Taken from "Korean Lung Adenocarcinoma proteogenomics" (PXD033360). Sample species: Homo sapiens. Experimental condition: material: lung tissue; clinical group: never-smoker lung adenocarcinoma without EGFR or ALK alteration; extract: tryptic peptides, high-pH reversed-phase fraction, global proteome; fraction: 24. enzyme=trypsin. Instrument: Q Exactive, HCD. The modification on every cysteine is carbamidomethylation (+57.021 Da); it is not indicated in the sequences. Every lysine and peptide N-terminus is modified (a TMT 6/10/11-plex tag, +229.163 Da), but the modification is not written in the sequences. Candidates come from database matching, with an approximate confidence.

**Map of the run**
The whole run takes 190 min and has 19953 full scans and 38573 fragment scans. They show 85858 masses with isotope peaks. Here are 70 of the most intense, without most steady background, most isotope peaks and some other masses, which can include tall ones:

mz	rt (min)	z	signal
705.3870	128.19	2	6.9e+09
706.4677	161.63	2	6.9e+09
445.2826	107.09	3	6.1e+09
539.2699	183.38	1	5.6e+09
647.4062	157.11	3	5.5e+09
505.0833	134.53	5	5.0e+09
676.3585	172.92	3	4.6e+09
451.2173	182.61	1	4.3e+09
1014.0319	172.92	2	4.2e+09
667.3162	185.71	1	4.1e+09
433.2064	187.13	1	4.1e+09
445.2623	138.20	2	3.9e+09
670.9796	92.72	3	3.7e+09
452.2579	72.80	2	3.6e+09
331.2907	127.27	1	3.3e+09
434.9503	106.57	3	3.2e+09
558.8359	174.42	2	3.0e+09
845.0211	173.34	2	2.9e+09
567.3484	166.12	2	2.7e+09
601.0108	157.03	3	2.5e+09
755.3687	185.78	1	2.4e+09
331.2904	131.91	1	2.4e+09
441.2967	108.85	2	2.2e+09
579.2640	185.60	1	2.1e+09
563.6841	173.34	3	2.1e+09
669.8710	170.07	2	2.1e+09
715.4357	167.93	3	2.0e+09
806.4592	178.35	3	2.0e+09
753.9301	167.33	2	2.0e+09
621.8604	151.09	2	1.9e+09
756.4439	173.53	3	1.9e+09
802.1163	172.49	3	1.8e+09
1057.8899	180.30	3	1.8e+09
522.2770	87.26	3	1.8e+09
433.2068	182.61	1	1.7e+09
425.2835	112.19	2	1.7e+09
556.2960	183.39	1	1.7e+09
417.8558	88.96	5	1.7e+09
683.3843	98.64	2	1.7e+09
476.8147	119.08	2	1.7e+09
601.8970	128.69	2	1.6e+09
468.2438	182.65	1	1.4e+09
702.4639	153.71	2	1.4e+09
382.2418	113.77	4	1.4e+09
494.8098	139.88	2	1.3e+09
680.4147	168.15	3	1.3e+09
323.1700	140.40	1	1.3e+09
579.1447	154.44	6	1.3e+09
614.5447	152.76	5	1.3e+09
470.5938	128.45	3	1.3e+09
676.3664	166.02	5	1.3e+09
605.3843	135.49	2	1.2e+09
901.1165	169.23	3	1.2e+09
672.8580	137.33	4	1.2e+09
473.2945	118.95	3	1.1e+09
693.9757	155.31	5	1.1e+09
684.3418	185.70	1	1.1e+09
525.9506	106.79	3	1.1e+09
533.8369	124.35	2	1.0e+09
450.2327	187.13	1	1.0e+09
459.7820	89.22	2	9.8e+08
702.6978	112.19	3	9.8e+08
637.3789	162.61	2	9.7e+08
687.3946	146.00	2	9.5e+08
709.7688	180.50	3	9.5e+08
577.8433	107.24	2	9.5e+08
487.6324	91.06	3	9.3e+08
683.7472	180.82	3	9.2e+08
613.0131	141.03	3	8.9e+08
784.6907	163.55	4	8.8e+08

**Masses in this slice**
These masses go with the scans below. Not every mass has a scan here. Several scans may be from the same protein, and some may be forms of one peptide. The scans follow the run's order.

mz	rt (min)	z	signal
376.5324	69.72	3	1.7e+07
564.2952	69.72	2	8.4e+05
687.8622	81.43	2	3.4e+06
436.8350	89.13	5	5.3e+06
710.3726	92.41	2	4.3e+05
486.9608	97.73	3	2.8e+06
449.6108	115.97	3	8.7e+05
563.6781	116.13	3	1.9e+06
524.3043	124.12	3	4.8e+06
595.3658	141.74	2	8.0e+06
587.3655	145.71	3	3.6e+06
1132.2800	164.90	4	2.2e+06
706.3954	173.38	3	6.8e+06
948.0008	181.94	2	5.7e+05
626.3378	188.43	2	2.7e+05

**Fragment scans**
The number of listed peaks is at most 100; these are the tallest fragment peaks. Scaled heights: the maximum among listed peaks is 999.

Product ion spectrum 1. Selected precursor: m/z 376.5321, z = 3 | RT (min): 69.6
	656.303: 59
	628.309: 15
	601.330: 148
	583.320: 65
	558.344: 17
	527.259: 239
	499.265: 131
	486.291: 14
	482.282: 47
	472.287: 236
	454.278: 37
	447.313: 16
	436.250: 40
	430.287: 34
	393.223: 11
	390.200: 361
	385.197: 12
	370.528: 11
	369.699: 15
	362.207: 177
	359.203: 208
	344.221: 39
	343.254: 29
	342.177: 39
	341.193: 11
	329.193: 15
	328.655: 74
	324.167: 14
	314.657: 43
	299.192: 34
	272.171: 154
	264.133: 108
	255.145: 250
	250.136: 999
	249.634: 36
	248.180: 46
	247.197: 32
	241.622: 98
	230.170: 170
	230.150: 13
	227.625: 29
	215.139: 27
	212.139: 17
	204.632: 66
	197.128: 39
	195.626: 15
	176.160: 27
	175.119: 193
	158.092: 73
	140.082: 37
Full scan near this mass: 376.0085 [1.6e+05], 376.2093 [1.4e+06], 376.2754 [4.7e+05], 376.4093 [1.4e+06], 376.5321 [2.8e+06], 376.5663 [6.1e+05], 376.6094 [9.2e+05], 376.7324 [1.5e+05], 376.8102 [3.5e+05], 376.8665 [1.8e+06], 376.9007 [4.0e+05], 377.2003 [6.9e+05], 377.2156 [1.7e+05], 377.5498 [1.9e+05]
Peak labels:
y1 +R	175.119
y2 +P	272.171
y3 +S	359.203
y4 +L	472.287
y5 +E	601.330
y6++ +H	369.699
b1 +C	390.200
b2 +H	527.259
b2++	264.133
b3 +E	656.303
b3++	328.655
b4++ +L	385.197
y1-NH3	158.092
y2-NH3	255.145
y3-H2O	341.193
y3-NH3	342.177
y4-H2O	454.278
y5-H2O	583.320
a1	362.207
a2	499.265
a3	628.309
p-H2O+++	370.528
intact tag	230.170
Top hit: CHELSPR
Probability: 99%
Alternatives: n/a
From: Testin (TES, Q9UGI8)

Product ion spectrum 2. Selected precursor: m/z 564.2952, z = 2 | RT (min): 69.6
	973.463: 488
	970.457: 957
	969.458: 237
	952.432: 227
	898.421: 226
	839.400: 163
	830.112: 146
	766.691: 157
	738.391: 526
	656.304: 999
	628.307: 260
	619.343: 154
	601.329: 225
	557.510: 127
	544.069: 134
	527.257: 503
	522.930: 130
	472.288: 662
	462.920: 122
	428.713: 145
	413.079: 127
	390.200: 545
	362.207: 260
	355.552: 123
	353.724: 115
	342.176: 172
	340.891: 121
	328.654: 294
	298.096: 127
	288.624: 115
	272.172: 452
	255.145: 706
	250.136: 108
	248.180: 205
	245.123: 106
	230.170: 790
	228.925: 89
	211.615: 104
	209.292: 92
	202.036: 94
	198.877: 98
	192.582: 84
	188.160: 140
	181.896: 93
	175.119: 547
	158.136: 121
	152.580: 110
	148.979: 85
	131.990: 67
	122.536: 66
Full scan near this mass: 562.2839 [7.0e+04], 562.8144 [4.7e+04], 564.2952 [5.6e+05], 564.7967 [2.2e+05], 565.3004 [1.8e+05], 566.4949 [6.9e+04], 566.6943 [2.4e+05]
The same neutral mass as scan 1, at another charge and at about the same time. Shared peaks include scan 1's b1, b2, b3, y1, y2, y4 and y5.
Peak labels:
y1 +R	175.119
y2 +P	272.172
y4 +LS	472.288
y5 +E	601.329
y6 +H	738.391
b1 +C	390.200
b2 +H	527.257
b3 +E	656.304
b5++ +LS	428.713
y2-NH3	255.145
y3-NH3	342.176
a1	362.207
a3	628.307
intact tag	230.170
Top hit: CHELSPR
Probability: 90%
Alternatives: n/a
From: Testin (TES, Q9UGI8)

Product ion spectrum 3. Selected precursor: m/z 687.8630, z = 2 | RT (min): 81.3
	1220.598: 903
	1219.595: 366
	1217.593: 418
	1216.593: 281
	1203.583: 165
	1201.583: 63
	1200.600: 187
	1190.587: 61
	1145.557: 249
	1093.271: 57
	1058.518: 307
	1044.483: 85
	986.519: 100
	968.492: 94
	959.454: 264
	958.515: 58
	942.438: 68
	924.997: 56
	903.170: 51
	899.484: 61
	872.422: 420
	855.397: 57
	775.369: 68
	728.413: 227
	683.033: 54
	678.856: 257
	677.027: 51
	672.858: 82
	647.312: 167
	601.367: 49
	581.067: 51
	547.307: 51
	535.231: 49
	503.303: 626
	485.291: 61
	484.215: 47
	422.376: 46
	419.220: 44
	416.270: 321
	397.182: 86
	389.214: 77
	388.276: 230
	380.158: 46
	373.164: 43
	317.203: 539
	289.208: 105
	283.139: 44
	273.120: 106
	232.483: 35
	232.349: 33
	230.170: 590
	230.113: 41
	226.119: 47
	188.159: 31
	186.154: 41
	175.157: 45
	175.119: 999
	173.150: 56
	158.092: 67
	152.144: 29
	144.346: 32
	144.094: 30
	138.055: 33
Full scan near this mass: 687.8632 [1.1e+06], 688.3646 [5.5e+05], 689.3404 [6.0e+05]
Peak labels:
y1 +R	175.119
y3 +VD	389.214
y6 +GNS	647.312
y7 +Q	775.369
y8 +P	872.422
y9 +S	959.454
y10 +V	1058.518
b1 +S	317.203
b2 +V	416.270
b3 +S	503.303
b5 +PQ	728.413
b7 +GN	899.484
b8 +S	986.519
b10 +VD	1200.600
y1-NH3	158.092
y2-NH3	273.120
y8-NH3	855.397
b3-H2O	485.291
b8-H2O	968.492
a1	289.208
a2	388.276
a8	958.515
p-H2O++	678.856
internal-PQ	226.119
internal-PQG	283.139
internal-PQGN	397.182
internal-PQGNS	484.215
intact tag	230.170
Top hit: SVSPQGNSVDR
Probability: 99%
Alternatives: n/a
From: Neutrophil cytosol factor 4 (NCF4, Q15080)

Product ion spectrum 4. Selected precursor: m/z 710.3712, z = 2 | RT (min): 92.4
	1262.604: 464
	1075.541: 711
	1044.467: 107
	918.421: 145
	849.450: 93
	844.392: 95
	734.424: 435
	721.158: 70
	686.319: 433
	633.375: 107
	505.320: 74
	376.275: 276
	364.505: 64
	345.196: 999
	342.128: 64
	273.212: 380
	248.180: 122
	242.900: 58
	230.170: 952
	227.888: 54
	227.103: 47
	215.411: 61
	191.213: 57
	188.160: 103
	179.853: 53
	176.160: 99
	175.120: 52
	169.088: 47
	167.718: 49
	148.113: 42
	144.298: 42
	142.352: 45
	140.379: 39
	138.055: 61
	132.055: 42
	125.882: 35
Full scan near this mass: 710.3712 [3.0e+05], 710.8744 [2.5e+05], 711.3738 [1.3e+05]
Peak labels:
y1 +K	376.275
y2 +E	505.320
y4 +GA	633.375
y5 +T	734.424
y6 +D	849.450
y8 +PE	1075.541
b1 +D	345.196
b4 +PED	686.319
b6 +TG	844.392
b8 +AE	1044.467
internal-PE	227.103
internal-PED	342.128
intact tag	230.170
Top hit: DPEDTGAEK
Probability: 99%
Alternatives: n/a
From: Breast carcinoma-amplified sequence 1 (BCAS1, O75363)

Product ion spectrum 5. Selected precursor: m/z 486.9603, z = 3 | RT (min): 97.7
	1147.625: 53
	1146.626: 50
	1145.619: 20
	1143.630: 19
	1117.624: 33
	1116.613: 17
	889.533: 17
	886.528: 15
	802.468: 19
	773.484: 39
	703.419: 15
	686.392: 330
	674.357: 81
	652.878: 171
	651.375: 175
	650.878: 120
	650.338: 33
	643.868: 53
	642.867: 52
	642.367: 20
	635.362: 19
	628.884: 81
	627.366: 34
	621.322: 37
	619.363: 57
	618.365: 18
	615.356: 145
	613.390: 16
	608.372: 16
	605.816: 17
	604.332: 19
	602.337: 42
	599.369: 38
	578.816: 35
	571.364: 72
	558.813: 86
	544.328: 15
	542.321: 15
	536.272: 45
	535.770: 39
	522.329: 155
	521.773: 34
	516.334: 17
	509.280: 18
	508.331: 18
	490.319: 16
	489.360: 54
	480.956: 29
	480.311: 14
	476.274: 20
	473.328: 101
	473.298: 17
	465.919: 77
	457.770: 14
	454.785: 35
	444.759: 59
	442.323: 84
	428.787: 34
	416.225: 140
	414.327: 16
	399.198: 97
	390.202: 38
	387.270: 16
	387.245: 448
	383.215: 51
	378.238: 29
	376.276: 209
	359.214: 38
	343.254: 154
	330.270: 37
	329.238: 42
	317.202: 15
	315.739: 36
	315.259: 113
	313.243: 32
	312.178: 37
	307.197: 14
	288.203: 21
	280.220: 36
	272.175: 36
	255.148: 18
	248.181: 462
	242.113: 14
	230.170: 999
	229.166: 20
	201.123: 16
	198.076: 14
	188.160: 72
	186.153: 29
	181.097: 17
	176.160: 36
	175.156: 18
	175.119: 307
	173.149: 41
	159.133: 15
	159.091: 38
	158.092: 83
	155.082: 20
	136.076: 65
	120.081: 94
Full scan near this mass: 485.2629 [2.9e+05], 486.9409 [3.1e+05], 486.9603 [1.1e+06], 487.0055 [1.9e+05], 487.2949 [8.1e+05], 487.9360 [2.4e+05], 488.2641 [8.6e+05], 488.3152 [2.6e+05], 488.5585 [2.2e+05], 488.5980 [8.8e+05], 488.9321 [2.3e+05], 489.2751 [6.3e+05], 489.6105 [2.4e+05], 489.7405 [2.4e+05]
Peak labels:
y1 +R	175.119
y4 +PGS	416.225
y5 +K	773.484
y5++	387.245
y6++ +D	444.759
y7++ +E	509.280
y8 +V	1116.613
y8++	558.813
b1 +L	343.254
b2 +V	442.323
b3 +E	571.364
b4 +D	686.392
b5++ +K	522.329
b7++ +PG	599.369
y1-NH3	158.092
y4-NH3	399.198
y5-H2O++	378.238
a1	315.259
a2	414.327
p-H2O+++	480.956
internal-PGS	242.113
internal-EDK	602.337
internal-DKPG	627.366
intact tag	230.170
Top hit: LVEDKPGSR
Probability: 99%
Alternatives: n/a
From: Serine/arginine-rich splicing factor 4 (SRSF4, Q08170)

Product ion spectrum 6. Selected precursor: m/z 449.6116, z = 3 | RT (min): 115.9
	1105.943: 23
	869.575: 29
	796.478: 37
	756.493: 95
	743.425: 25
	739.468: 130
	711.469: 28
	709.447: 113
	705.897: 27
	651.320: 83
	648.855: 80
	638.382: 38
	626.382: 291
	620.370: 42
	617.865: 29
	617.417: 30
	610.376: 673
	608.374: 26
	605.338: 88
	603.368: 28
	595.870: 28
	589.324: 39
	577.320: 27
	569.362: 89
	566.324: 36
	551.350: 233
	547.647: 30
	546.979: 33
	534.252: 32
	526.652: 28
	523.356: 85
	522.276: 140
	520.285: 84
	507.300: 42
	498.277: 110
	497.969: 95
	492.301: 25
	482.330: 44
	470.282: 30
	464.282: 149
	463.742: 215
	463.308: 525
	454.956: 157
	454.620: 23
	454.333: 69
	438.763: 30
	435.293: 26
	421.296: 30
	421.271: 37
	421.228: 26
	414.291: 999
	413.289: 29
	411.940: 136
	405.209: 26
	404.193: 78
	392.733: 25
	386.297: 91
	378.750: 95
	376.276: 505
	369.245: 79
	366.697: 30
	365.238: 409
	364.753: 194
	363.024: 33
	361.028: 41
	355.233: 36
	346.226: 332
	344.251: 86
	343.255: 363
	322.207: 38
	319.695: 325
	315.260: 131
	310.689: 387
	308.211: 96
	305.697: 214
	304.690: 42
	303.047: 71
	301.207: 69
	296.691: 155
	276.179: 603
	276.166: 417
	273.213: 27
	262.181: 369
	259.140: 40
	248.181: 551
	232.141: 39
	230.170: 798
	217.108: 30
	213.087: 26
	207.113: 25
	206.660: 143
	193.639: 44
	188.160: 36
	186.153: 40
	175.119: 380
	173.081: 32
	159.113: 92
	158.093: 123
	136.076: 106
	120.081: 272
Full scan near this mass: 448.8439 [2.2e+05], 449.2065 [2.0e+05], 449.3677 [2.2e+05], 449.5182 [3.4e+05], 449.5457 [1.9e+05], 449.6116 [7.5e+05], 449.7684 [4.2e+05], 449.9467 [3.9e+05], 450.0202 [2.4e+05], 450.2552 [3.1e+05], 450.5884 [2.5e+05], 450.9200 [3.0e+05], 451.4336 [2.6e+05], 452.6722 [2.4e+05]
Peak labels:
y1 +K	376.276
y2 +S	463.308
y3 +F	610.376
y4 +V	709.447
y5 +S	796.478
b1 +I	343.255
b2 +A	414.291
b3 +H	551.350
b3++	276.179
b4 +S	638.382
b4++	319.695
b4-H2O	620.370
b4-H2O++	310.689
a1	315.260
a2	386.297
a3	523.356
imm F	120.081
intact tag	230.170
Top hit: IAHSVFSK
Probability: 99%
Alternatives: n/a
From: Long-chain fatty acid transport protein 1 (SLC27A1, Q6PCB7)

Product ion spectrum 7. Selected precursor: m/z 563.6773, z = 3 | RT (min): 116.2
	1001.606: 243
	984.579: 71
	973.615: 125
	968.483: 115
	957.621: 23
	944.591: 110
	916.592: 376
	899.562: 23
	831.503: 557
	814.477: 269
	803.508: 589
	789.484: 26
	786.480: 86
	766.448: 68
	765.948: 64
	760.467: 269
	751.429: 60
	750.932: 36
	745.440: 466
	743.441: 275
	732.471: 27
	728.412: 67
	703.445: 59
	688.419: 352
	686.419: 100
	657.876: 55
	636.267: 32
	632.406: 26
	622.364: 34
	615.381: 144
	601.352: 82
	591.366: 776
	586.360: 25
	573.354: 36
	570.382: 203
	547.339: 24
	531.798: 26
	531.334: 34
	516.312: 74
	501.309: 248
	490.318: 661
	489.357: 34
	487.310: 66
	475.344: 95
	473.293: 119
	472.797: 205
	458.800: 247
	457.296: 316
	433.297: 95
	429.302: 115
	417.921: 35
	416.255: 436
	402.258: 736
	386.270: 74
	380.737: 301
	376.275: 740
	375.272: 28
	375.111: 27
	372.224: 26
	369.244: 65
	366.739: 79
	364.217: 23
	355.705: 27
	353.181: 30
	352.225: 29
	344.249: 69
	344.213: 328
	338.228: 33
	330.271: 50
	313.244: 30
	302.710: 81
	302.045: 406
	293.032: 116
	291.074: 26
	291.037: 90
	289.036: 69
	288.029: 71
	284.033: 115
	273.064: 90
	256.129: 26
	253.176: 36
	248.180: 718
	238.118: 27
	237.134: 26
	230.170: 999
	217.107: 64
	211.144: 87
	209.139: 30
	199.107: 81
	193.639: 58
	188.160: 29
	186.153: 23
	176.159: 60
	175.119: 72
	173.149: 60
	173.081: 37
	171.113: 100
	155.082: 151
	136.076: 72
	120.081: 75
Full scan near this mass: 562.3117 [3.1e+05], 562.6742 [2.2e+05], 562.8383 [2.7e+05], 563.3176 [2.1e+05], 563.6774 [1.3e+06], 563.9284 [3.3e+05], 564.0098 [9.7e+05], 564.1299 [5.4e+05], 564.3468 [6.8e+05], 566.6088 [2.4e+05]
Peak labels:
y1 +K	376.275
y2 +N	490.318
y3 +T	591.366
y4 +P	688.419
y5 +G	745.440
b1 +R	386.270
b1++	193.639
b3 +FV	632.406
b4 +A	703.445
b4++	352.225
b5 +G	760.467
b5++	380.737
b6 +A	831.503
b6++	416.255
b7 +L	944.591
b7++	472.797
b8 +G	1001.606
b8++	501.309
y2-NH3	473.293
y3-H2O	573.354
y5-NH3	728.412
y5-H2O++	364.217
b2-NH3	516.312
b3-NH3	615.381
b4-NH3	686.419
b5-NH3	743.441
b5-NH3++	372.224
b6-NH3	814.477
b8-NH3	984.579
a5	732.471
a6	803.508
a7	916.592
a8	973.615
internal-GP	155.082
internal-VA	171.113
internal-PT	199.107
internal-GPT-H2O	238.118
internal-GPT	256.129
imm F	120.081
intact tag	230.170
Top hit: RFVAGALGPTNK
Probability: 99%
Alternatives: n/a
From: Methionine synthase (MTR, Q99707)

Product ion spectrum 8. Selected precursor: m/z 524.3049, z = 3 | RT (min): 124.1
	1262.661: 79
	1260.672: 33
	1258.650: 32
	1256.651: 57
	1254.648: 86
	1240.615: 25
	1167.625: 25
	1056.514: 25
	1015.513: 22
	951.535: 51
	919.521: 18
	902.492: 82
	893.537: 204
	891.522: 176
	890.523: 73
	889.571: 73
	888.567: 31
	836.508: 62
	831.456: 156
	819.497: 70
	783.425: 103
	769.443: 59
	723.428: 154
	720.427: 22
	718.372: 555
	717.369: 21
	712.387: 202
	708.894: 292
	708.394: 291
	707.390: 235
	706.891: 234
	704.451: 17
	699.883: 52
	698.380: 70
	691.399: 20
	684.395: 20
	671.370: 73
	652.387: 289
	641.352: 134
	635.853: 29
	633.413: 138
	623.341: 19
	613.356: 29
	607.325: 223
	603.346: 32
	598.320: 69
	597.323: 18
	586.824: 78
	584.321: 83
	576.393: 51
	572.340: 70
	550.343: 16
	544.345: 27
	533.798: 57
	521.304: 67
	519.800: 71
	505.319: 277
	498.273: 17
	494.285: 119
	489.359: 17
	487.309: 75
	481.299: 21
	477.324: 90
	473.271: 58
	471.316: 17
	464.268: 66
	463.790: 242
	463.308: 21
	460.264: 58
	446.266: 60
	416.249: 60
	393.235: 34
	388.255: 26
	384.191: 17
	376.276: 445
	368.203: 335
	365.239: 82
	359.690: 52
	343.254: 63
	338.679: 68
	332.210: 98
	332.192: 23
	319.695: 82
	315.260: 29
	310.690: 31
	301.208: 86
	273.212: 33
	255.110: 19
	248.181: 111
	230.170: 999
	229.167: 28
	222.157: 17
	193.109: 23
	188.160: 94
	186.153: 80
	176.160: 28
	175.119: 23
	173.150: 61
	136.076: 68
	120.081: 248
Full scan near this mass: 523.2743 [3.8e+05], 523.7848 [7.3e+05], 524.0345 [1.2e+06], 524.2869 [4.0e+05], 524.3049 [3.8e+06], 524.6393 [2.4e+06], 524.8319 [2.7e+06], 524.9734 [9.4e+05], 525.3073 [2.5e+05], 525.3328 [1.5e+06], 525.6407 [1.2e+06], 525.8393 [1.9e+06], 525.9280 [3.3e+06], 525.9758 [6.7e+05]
Peak labels:
y1 +K	376.276
y2 +E	505.319
y3 +F	652.387
y4 +A	723.428
y5 +L	836.508
y6 +D	951.535
y8++ +YR	635.853
b1 +A	301.208
b2 +Y	464.268
b3++ +R	310.690
b4++ +D	368.203
b6 +LA	919.521
b6++	460.264
b7++ +F	533.798
b8++ +E	598.320
y2-H2O	487.309
b3-NH3	603.346
b4-NH3	718.372
b4-NH3++	359.690
b5-NH3	831.456
b6-NH3	902.492
a1	273.212
a6	891.522
imm F	120.081
imm Y	136.076
intact tag	230.170
Top hit: AYRDLAFEK
Probability: 99%
Alternatives: n/a
From: Sphingosine-1-phosphate lyase 1 (SGPL1, O95470)

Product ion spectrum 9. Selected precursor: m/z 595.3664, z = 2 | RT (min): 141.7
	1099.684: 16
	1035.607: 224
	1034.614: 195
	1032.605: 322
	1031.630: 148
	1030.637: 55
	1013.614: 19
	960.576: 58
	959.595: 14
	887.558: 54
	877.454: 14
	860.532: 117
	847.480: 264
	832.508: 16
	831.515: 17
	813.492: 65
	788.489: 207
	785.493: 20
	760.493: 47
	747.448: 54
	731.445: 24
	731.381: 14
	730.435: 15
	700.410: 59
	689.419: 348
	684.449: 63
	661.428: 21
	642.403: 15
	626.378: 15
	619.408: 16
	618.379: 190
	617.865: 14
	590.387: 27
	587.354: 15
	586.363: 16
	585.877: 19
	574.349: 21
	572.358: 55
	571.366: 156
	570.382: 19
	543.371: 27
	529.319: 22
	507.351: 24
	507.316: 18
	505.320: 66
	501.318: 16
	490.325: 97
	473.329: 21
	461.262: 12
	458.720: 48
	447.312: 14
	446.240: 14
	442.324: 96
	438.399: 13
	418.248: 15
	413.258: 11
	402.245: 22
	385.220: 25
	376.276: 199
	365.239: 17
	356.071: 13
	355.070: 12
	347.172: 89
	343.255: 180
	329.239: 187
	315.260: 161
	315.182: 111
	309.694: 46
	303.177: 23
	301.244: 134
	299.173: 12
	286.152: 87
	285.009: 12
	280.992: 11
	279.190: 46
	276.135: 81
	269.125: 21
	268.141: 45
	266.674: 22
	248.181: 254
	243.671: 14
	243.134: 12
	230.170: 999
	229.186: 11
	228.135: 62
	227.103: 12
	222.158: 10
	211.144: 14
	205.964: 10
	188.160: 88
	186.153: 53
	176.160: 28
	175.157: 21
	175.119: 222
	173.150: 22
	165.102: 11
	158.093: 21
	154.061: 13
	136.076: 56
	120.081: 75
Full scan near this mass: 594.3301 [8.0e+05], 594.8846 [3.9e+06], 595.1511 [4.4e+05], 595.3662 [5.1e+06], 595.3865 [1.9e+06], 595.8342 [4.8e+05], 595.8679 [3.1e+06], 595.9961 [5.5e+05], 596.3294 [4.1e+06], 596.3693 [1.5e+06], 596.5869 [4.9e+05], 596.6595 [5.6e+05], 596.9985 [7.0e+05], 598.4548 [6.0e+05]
Peak labels:
y1 +R	175.119
y2 +Q	303.177
y3 +V	402.245
y4 +V	501.318
y5 +A	572.358
y6 +Q	700.410
y7 +F	847.480
b1 +I	343.255
b2 +F	490.325
b3 +Q	618.379
b4 +A	689.419
b5 +V	788.489
b6 +V	887.558
y1-NH3	158.093
y2-NH3	286.152
y3-NH3	385.220
a1	315.260
a3	590.387
a4	661.428
a5	760.493
p-H2O++	586.363
internal-QAV	299.173
internal-FQA	347.172
internal-FQAV	446.240
imm F	120.081
intact tag	230.170
Top hit: IFQAVVQR
Probability: 99%
Alternatives: n/a
From: Long-chain fatty acid transport protein 1 (SLC27A1, Q6PCB7)

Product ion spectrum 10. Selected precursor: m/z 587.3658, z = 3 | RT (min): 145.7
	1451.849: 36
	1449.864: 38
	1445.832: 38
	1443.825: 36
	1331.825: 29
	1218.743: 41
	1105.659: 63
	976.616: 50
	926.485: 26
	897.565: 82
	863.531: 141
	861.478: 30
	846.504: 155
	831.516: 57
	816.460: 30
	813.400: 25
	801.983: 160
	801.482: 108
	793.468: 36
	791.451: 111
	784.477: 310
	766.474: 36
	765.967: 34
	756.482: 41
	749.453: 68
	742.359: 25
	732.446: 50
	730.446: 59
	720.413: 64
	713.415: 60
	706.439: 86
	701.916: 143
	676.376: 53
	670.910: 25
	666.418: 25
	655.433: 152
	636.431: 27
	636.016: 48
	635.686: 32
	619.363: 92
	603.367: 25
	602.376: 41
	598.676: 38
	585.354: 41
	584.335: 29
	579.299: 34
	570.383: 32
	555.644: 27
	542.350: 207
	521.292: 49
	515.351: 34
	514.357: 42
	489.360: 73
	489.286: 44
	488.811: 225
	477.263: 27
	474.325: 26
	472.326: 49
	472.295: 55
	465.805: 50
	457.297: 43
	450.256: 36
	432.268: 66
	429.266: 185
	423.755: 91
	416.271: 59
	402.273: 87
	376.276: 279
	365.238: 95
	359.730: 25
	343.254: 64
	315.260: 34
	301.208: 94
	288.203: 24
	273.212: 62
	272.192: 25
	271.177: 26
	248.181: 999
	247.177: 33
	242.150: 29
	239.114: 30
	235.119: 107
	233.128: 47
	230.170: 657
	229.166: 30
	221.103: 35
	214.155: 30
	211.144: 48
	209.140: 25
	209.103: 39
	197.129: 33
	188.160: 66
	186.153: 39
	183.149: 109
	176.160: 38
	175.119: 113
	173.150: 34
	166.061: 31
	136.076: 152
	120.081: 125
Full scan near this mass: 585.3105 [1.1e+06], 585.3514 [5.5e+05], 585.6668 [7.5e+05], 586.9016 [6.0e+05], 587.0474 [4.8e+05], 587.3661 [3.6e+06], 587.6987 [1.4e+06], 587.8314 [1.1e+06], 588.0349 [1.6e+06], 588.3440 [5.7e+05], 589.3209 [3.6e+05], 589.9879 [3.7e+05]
Peak labels:
y1 +K	376.276
y4 +YAR	766.474
y5 +P	863.531
y5++	432.268
y6 +L	976.616
y6++	488.811
y7 +E	1105.659
y8 +L	1218.743
y9 +L	1331.825
y9++	666.418
y10++ +Q	730.446
b1 +A	301.208
b2 +Q	429.266
b3 +L	542.350
b4 +L	655.433
b5 +E	784.477
b6 +L	897.565
y2-NH3	515.351
y4-NH3	749.453
y5-NH3	846.504
y5-NH3++	423.755
a1	273.212
a3	514.357
a5	756.482
imm Y	136.076
intact tag	230.170
Top hit: AQLLELPYARK
Probability: 99%
Alternatives: n/a
From: Serpin B9 (SERPINB9, P50453)

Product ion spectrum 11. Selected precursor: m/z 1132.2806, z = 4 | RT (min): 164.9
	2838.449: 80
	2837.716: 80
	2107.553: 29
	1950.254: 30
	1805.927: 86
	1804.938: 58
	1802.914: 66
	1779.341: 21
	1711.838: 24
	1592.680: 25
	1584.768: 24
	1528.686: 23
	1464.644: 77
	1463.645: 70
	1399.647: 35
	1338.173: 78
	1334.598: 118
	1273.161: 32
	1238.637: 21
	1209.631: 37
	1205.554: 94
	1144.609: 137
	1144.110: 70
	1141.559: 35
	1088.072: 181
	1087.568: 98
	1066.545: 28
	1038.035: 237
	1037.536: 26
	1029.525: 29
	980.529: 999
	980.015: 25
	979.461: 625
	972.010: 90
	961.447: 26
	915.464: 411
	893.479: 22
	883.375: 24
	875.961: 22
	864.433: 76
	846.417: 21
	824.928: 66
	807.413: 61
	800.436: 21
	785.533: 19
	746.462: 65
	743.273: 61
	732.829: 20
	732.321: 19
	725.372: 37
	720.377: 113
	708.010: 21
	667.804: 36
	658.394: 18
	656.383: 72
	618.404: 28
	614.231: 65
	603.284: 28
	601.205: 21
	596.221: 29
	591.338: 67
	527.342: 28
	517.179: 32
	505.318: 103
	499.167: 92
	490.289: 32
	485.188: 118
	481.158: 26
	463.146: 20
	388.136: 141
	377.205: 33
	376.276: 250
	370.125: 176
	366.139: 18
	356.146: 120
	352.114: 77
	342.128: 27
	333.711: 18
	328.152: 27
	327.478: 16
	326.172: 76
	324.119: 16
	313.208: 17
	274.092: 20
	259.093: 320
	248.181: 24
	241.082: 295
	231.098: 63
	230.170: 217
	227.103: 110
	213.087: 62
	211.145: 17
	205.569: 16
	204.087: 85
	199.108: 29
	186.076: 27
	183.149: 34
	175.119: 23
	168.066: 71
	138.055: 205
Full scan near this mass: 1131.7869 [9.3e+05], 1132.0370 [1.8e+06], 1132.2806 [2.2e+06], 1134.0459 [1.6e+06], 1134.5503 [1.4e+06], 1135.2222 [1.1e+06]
Peak labels:
y1 +K	376.276
y2 +E	505.318
y3 +L	618.404
y4 +Q	746.462
y11++	824.928
y14++ +PLT	980.529
y15++ +D	1038.035
y16++ +V	1087.568
y17++ +L	1144.110
y19++ +EE	1273.161
b1 +M(ox)	377.205
b2 +L	490.289
b3 +T	591.338
b4 +E	720.377
b5 +S	807.413
b6 +G	864.433
b7 +D	979.461
b9 +PE	1205.554
b10 +E	1334.598
b11 +E	1463.645
b12 +E	1592.680
y14-NH3++	972.010
y15-NH3++	1029.525
b3-CH4SO	527.342
b4-CH4SO	656.383
b6-CH4SO	800.436
b6-H2O	846.417
b7-CH4SO	915.464
b7-H2O	961.447
b9-CH4SO	1141.559
b11-CH4SO	1399.647
b12-CH4SO	1528.686
internal-PL-CO	183.149
internal-PE-CO	199.108
internal-PL	211.145
internal-DP	213.087
internal-PE	227.103
internal-TE	231.098
internal-EE-H2O	241.082
internal-EE	259.093
internal-DPE-H2O	324.119
internal-DPL	326.172
internal-DPE	342.128
internal-PEE	356.146
internal-EEE-H2O	370.125
internal-EEE	388.136
internal-PEEE	485.188
internal-EEEE	517.179
internal-PEEEE	614.231
internal-PEEEEE	743.273
intact tag	230.170
y16++ 13C	1088.072
y17++ 13C	1144.609
b11 13C	1464.644
Top hit: M(ox)LTESGDPEEEEEEEEELVDPLTTVREQCEQLEK selected as M+2
Probability: 99%
Alternatives: n/a
From: Cytochrome b-c1 complex subunit 6, mitochondrial (UQCRH, P07919) (or a close relative)

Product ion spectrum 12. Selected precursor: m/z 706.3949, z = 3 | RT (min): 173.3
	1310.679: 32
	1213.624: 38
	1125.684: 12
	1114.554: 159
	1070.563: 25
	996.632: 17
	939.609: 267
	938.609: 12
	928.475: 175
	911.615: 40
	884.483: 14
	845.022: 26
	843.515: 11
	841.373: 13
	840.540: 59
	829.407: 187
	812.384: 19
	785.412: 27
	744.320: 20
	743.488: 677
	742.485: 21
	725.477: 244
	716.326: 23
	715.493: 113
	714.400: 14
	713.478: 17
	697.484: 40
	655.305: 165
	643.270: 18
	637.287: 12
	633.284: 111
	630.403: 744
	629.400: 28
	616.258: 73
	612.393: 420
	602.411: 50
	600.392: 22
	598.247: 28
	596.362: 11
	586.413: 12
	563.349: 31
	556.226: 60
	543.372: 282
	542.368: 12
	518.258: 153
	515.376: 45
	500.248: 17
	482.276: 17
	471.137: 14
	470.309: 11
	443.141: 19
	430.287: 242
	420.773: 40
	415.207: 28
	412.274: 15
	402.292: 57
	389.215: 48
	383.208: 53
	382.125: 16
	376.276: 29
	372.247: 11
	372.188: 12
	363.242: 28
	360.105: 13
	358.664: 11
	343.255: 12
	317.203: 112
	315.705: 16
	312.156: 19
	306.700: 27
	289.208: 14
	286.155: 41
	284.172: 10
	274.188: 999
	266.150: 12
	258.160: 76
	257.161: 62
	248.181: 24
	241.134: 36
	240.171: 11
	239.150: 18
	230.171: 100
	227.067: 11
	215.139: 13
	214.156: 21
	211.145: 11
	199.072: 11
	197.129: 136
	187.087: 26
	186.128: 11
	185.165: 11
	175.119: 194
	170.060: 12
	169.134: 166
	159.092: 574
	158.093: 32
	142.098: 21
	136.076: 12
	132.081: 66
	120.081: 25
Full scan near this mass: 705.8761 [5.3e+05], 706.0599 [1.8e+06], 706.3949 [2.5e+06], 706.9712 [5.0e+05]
Peak labels:
y1 +R	175.119
y2 +V	274.188
y3 +D	389.215
y4 +E	518.258
y5 +D	633.284
b1 +S	317.203
b2 +L	430.287
b3 +L	543.372
b4 +S	630.403
b5 +L	743.488
b6 +P	840.540
b7 +V	939.609
b8 +W	1125.684
y1-NH3	158.093
y2-NH3	257.161
y3-NH3	372.188
y4-H2O	500.248
y5-NH3	616.258
y6-CH4SO	716.326
y7-CH4SO	829.407
y8-CH4SO	928.475
y9-CH4SO	1114.554
y10-CH4SO	1213.624
y11-CH4SO	1310.679
b2-H2O	412.274
b4-H2O	612.393
b5-H2O	725.477
a1	289.208
a2	402.292
a3	515.376
a4	602.411
a5	715.493
a7	911.615
internal-PV-CO	169.134
internal-PV	197.129
internal-LP	211.145
internal-VW-CO	258.160
internal-VW	286.155
internal-DED	360.105
internal-PVW	383.208
internal-PVWV	482.276
imm W	159.092
intact tag	230.171
Top hit: SLLSLPVWVLM(ox)DEDVR
Probability: 90%
Alternatives: n/a
From: Neutrophil cytosol factor 4 (NCF4, Q15080)

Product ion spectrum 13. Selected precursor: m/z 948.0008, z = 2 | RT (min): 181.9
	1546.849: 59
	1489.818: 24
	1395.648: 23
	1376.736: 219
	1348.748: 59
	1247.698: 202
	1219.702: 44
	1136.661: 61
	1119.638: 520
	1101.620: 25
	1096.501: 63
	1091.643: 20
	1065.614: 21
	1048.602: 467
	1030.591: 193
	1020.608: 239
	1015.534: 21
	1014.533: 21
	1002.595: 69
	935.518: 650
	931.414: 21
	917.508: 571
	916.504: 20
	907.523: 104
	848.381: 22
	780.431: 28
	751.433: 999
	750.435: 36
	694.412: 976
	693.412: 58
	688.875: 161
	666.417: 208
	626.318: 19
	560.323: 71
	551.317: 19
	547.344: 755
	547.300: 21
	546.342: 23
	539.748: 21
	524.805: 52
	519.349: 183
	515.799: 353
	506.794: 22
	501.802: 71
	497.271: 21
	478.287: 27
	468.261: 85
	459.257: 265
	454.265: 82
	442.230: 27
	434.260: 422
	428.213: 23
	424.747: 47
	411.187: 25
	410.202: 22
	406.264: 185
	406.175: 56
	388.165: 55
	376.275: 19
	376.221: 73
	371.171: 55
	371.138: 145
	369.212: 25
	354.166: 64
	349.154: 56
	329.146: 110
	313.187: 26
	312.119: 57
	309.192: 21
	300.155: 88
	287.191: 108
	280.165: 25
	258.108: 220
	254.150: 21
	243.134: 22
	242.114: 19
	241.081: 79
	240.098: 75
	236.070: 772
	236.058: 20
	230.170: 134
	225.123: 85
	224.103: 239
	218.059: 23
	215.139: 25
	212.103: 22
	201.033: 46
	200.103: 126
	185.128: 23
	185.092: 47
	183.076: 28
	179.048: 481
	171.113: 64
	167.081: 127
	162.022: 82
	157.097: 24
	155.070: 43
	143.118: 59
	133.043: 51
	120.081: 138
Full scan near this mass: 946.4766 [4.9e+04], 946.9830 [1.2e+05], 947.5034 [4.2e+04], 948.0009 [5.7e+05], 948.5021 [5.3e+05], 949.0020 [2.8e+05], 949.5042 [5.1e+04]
Peak labels:
y1 +C	179.048
y2 +G	236.070
y3 +L	349.154
y4 +G	406.175
b1 +G	287.191
b2 +F	434.260
b3 +L	547.344
b4 +F	694.412
b5 +G	751.433
b7 +PS	935.518
b8 +L	1048.602
b9 +A	1119.638
b10 +Q	1247.698
b11 +E	1376.736
b12 +L	1489.818
b13 +G	1546.849
y2-H2O	218.059
y4-H2O	388.165
b7-H2O	917.508
b8-H2O	1030.591
b9-H2O	1101.620
a2	406.264
a3	519.349
a4	666.417
a7	907.523
a8	1020.608
a9	1091.643
a10	1219.702
a11	1348.748
internal-LG-CO	143.118
internal-PS-CO	157.097
internal-PS-H2O	167.081
internal-LG	171.113
internal-PS	185.092
internal-LA	185.128
internal-AQ	200.103
internal-EL-CO	215.139
internal-GPS-H2O	224.103
internal-EL-H2O	225.123
internal-QE-H2O	240.098
internal-GPS	242.114
internal-EL	243.134
internal-QE	258.108
internal-ELG	300.155
internal-LAQ	313.187
internal-AQE	329.146
internal-PSLA	369.212
internal-QELG	428.213
internal-LAQE	442.230
internal-PSLAQ	497.271
internal-PSLAQE	626.318
imm F	120.081
imm C(cam)	133.043
intact tag	230.170
Top hit: GFLFGPSLAQELGLGC
Probability: 99%
Alternatives: n/a
From: Adenine phosphoribosyltransferase (APRT, P07741)

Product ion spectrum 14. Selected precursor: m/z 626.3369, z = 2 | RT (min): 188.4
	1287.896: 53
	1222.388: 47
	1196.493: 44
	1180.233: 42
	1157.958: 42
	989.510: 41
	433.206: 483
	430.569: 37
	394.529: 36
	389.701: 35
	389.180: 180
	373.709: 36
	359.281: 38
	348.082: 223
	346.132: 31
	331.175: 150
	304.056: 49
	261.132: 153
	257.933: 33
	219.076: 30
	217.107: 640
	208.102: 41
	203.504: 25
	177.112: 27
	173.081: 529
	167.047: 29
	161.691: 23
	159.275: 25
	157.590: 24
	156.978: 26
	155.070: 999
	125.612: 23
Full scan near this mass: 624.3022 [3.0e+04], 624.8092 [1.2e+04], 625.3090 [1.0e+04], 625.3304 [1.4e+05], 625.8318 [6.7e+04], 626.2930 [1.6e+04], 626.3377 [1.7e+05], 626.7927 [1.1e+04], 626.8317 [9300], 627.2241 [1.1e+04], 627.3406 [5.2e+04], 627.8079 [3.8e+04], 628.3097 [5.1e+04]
Peak labels: no ion series assigned
Top hit: no peptide assigned

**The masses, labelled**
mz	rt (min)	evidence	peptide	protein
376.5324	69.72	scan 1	CHELSPR	TES
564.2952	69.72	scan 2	CHELSPR	TES
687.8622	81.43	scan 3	SVSPQGNSVDR	NCF4
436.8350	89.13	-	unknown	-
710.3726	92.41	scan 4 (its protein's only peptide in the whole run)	DPEDTGAEK	BCAS1 (rests on one peptide)
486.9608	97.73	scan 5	LVEDKPGSR	SRSF4
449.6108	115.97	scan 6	IAHSVFSK	SLC27A1
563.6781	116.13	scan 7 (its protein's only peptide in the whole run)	RFVAGALGPTNK	MTR (rests on one peptide)
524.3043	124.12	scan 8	AYRDLAFEK	SGPL1
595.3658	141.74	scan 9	IFQAVVQR	SLC27A1
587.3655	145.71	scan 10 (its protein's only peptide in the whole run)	AQLLELPYARK	SERPINB9 (rests on one peptide)
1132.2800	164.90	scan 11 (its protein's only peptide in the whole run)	M(ox)LTESGDPEEEEEEEEELVDPLTTVREQCEQLEK selected as M+2	UQCRH (or a close relative) (rests on one peptide)
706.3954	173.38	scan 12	SLLSLPVWVLM(ox)DEDVR	NCF4
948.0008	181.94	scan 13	GFLFGPSLAQELGLGC	APRT
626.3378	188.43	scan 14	unknown	-

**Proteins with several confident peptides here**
- Scans 3 and 12: 2 peptides of Neutrophil cytosol factor 4 (NCF4, Q15080). These scans cover residues 115-130 and 159-169 of its 339 residues.
- Scans 6 and 9: 2 peptides of Long-chain fatty acid transport protein 1 (SLC27A1, Q6PCB7). These scans cover residues 81-88 and 476-483 of its 646 residues.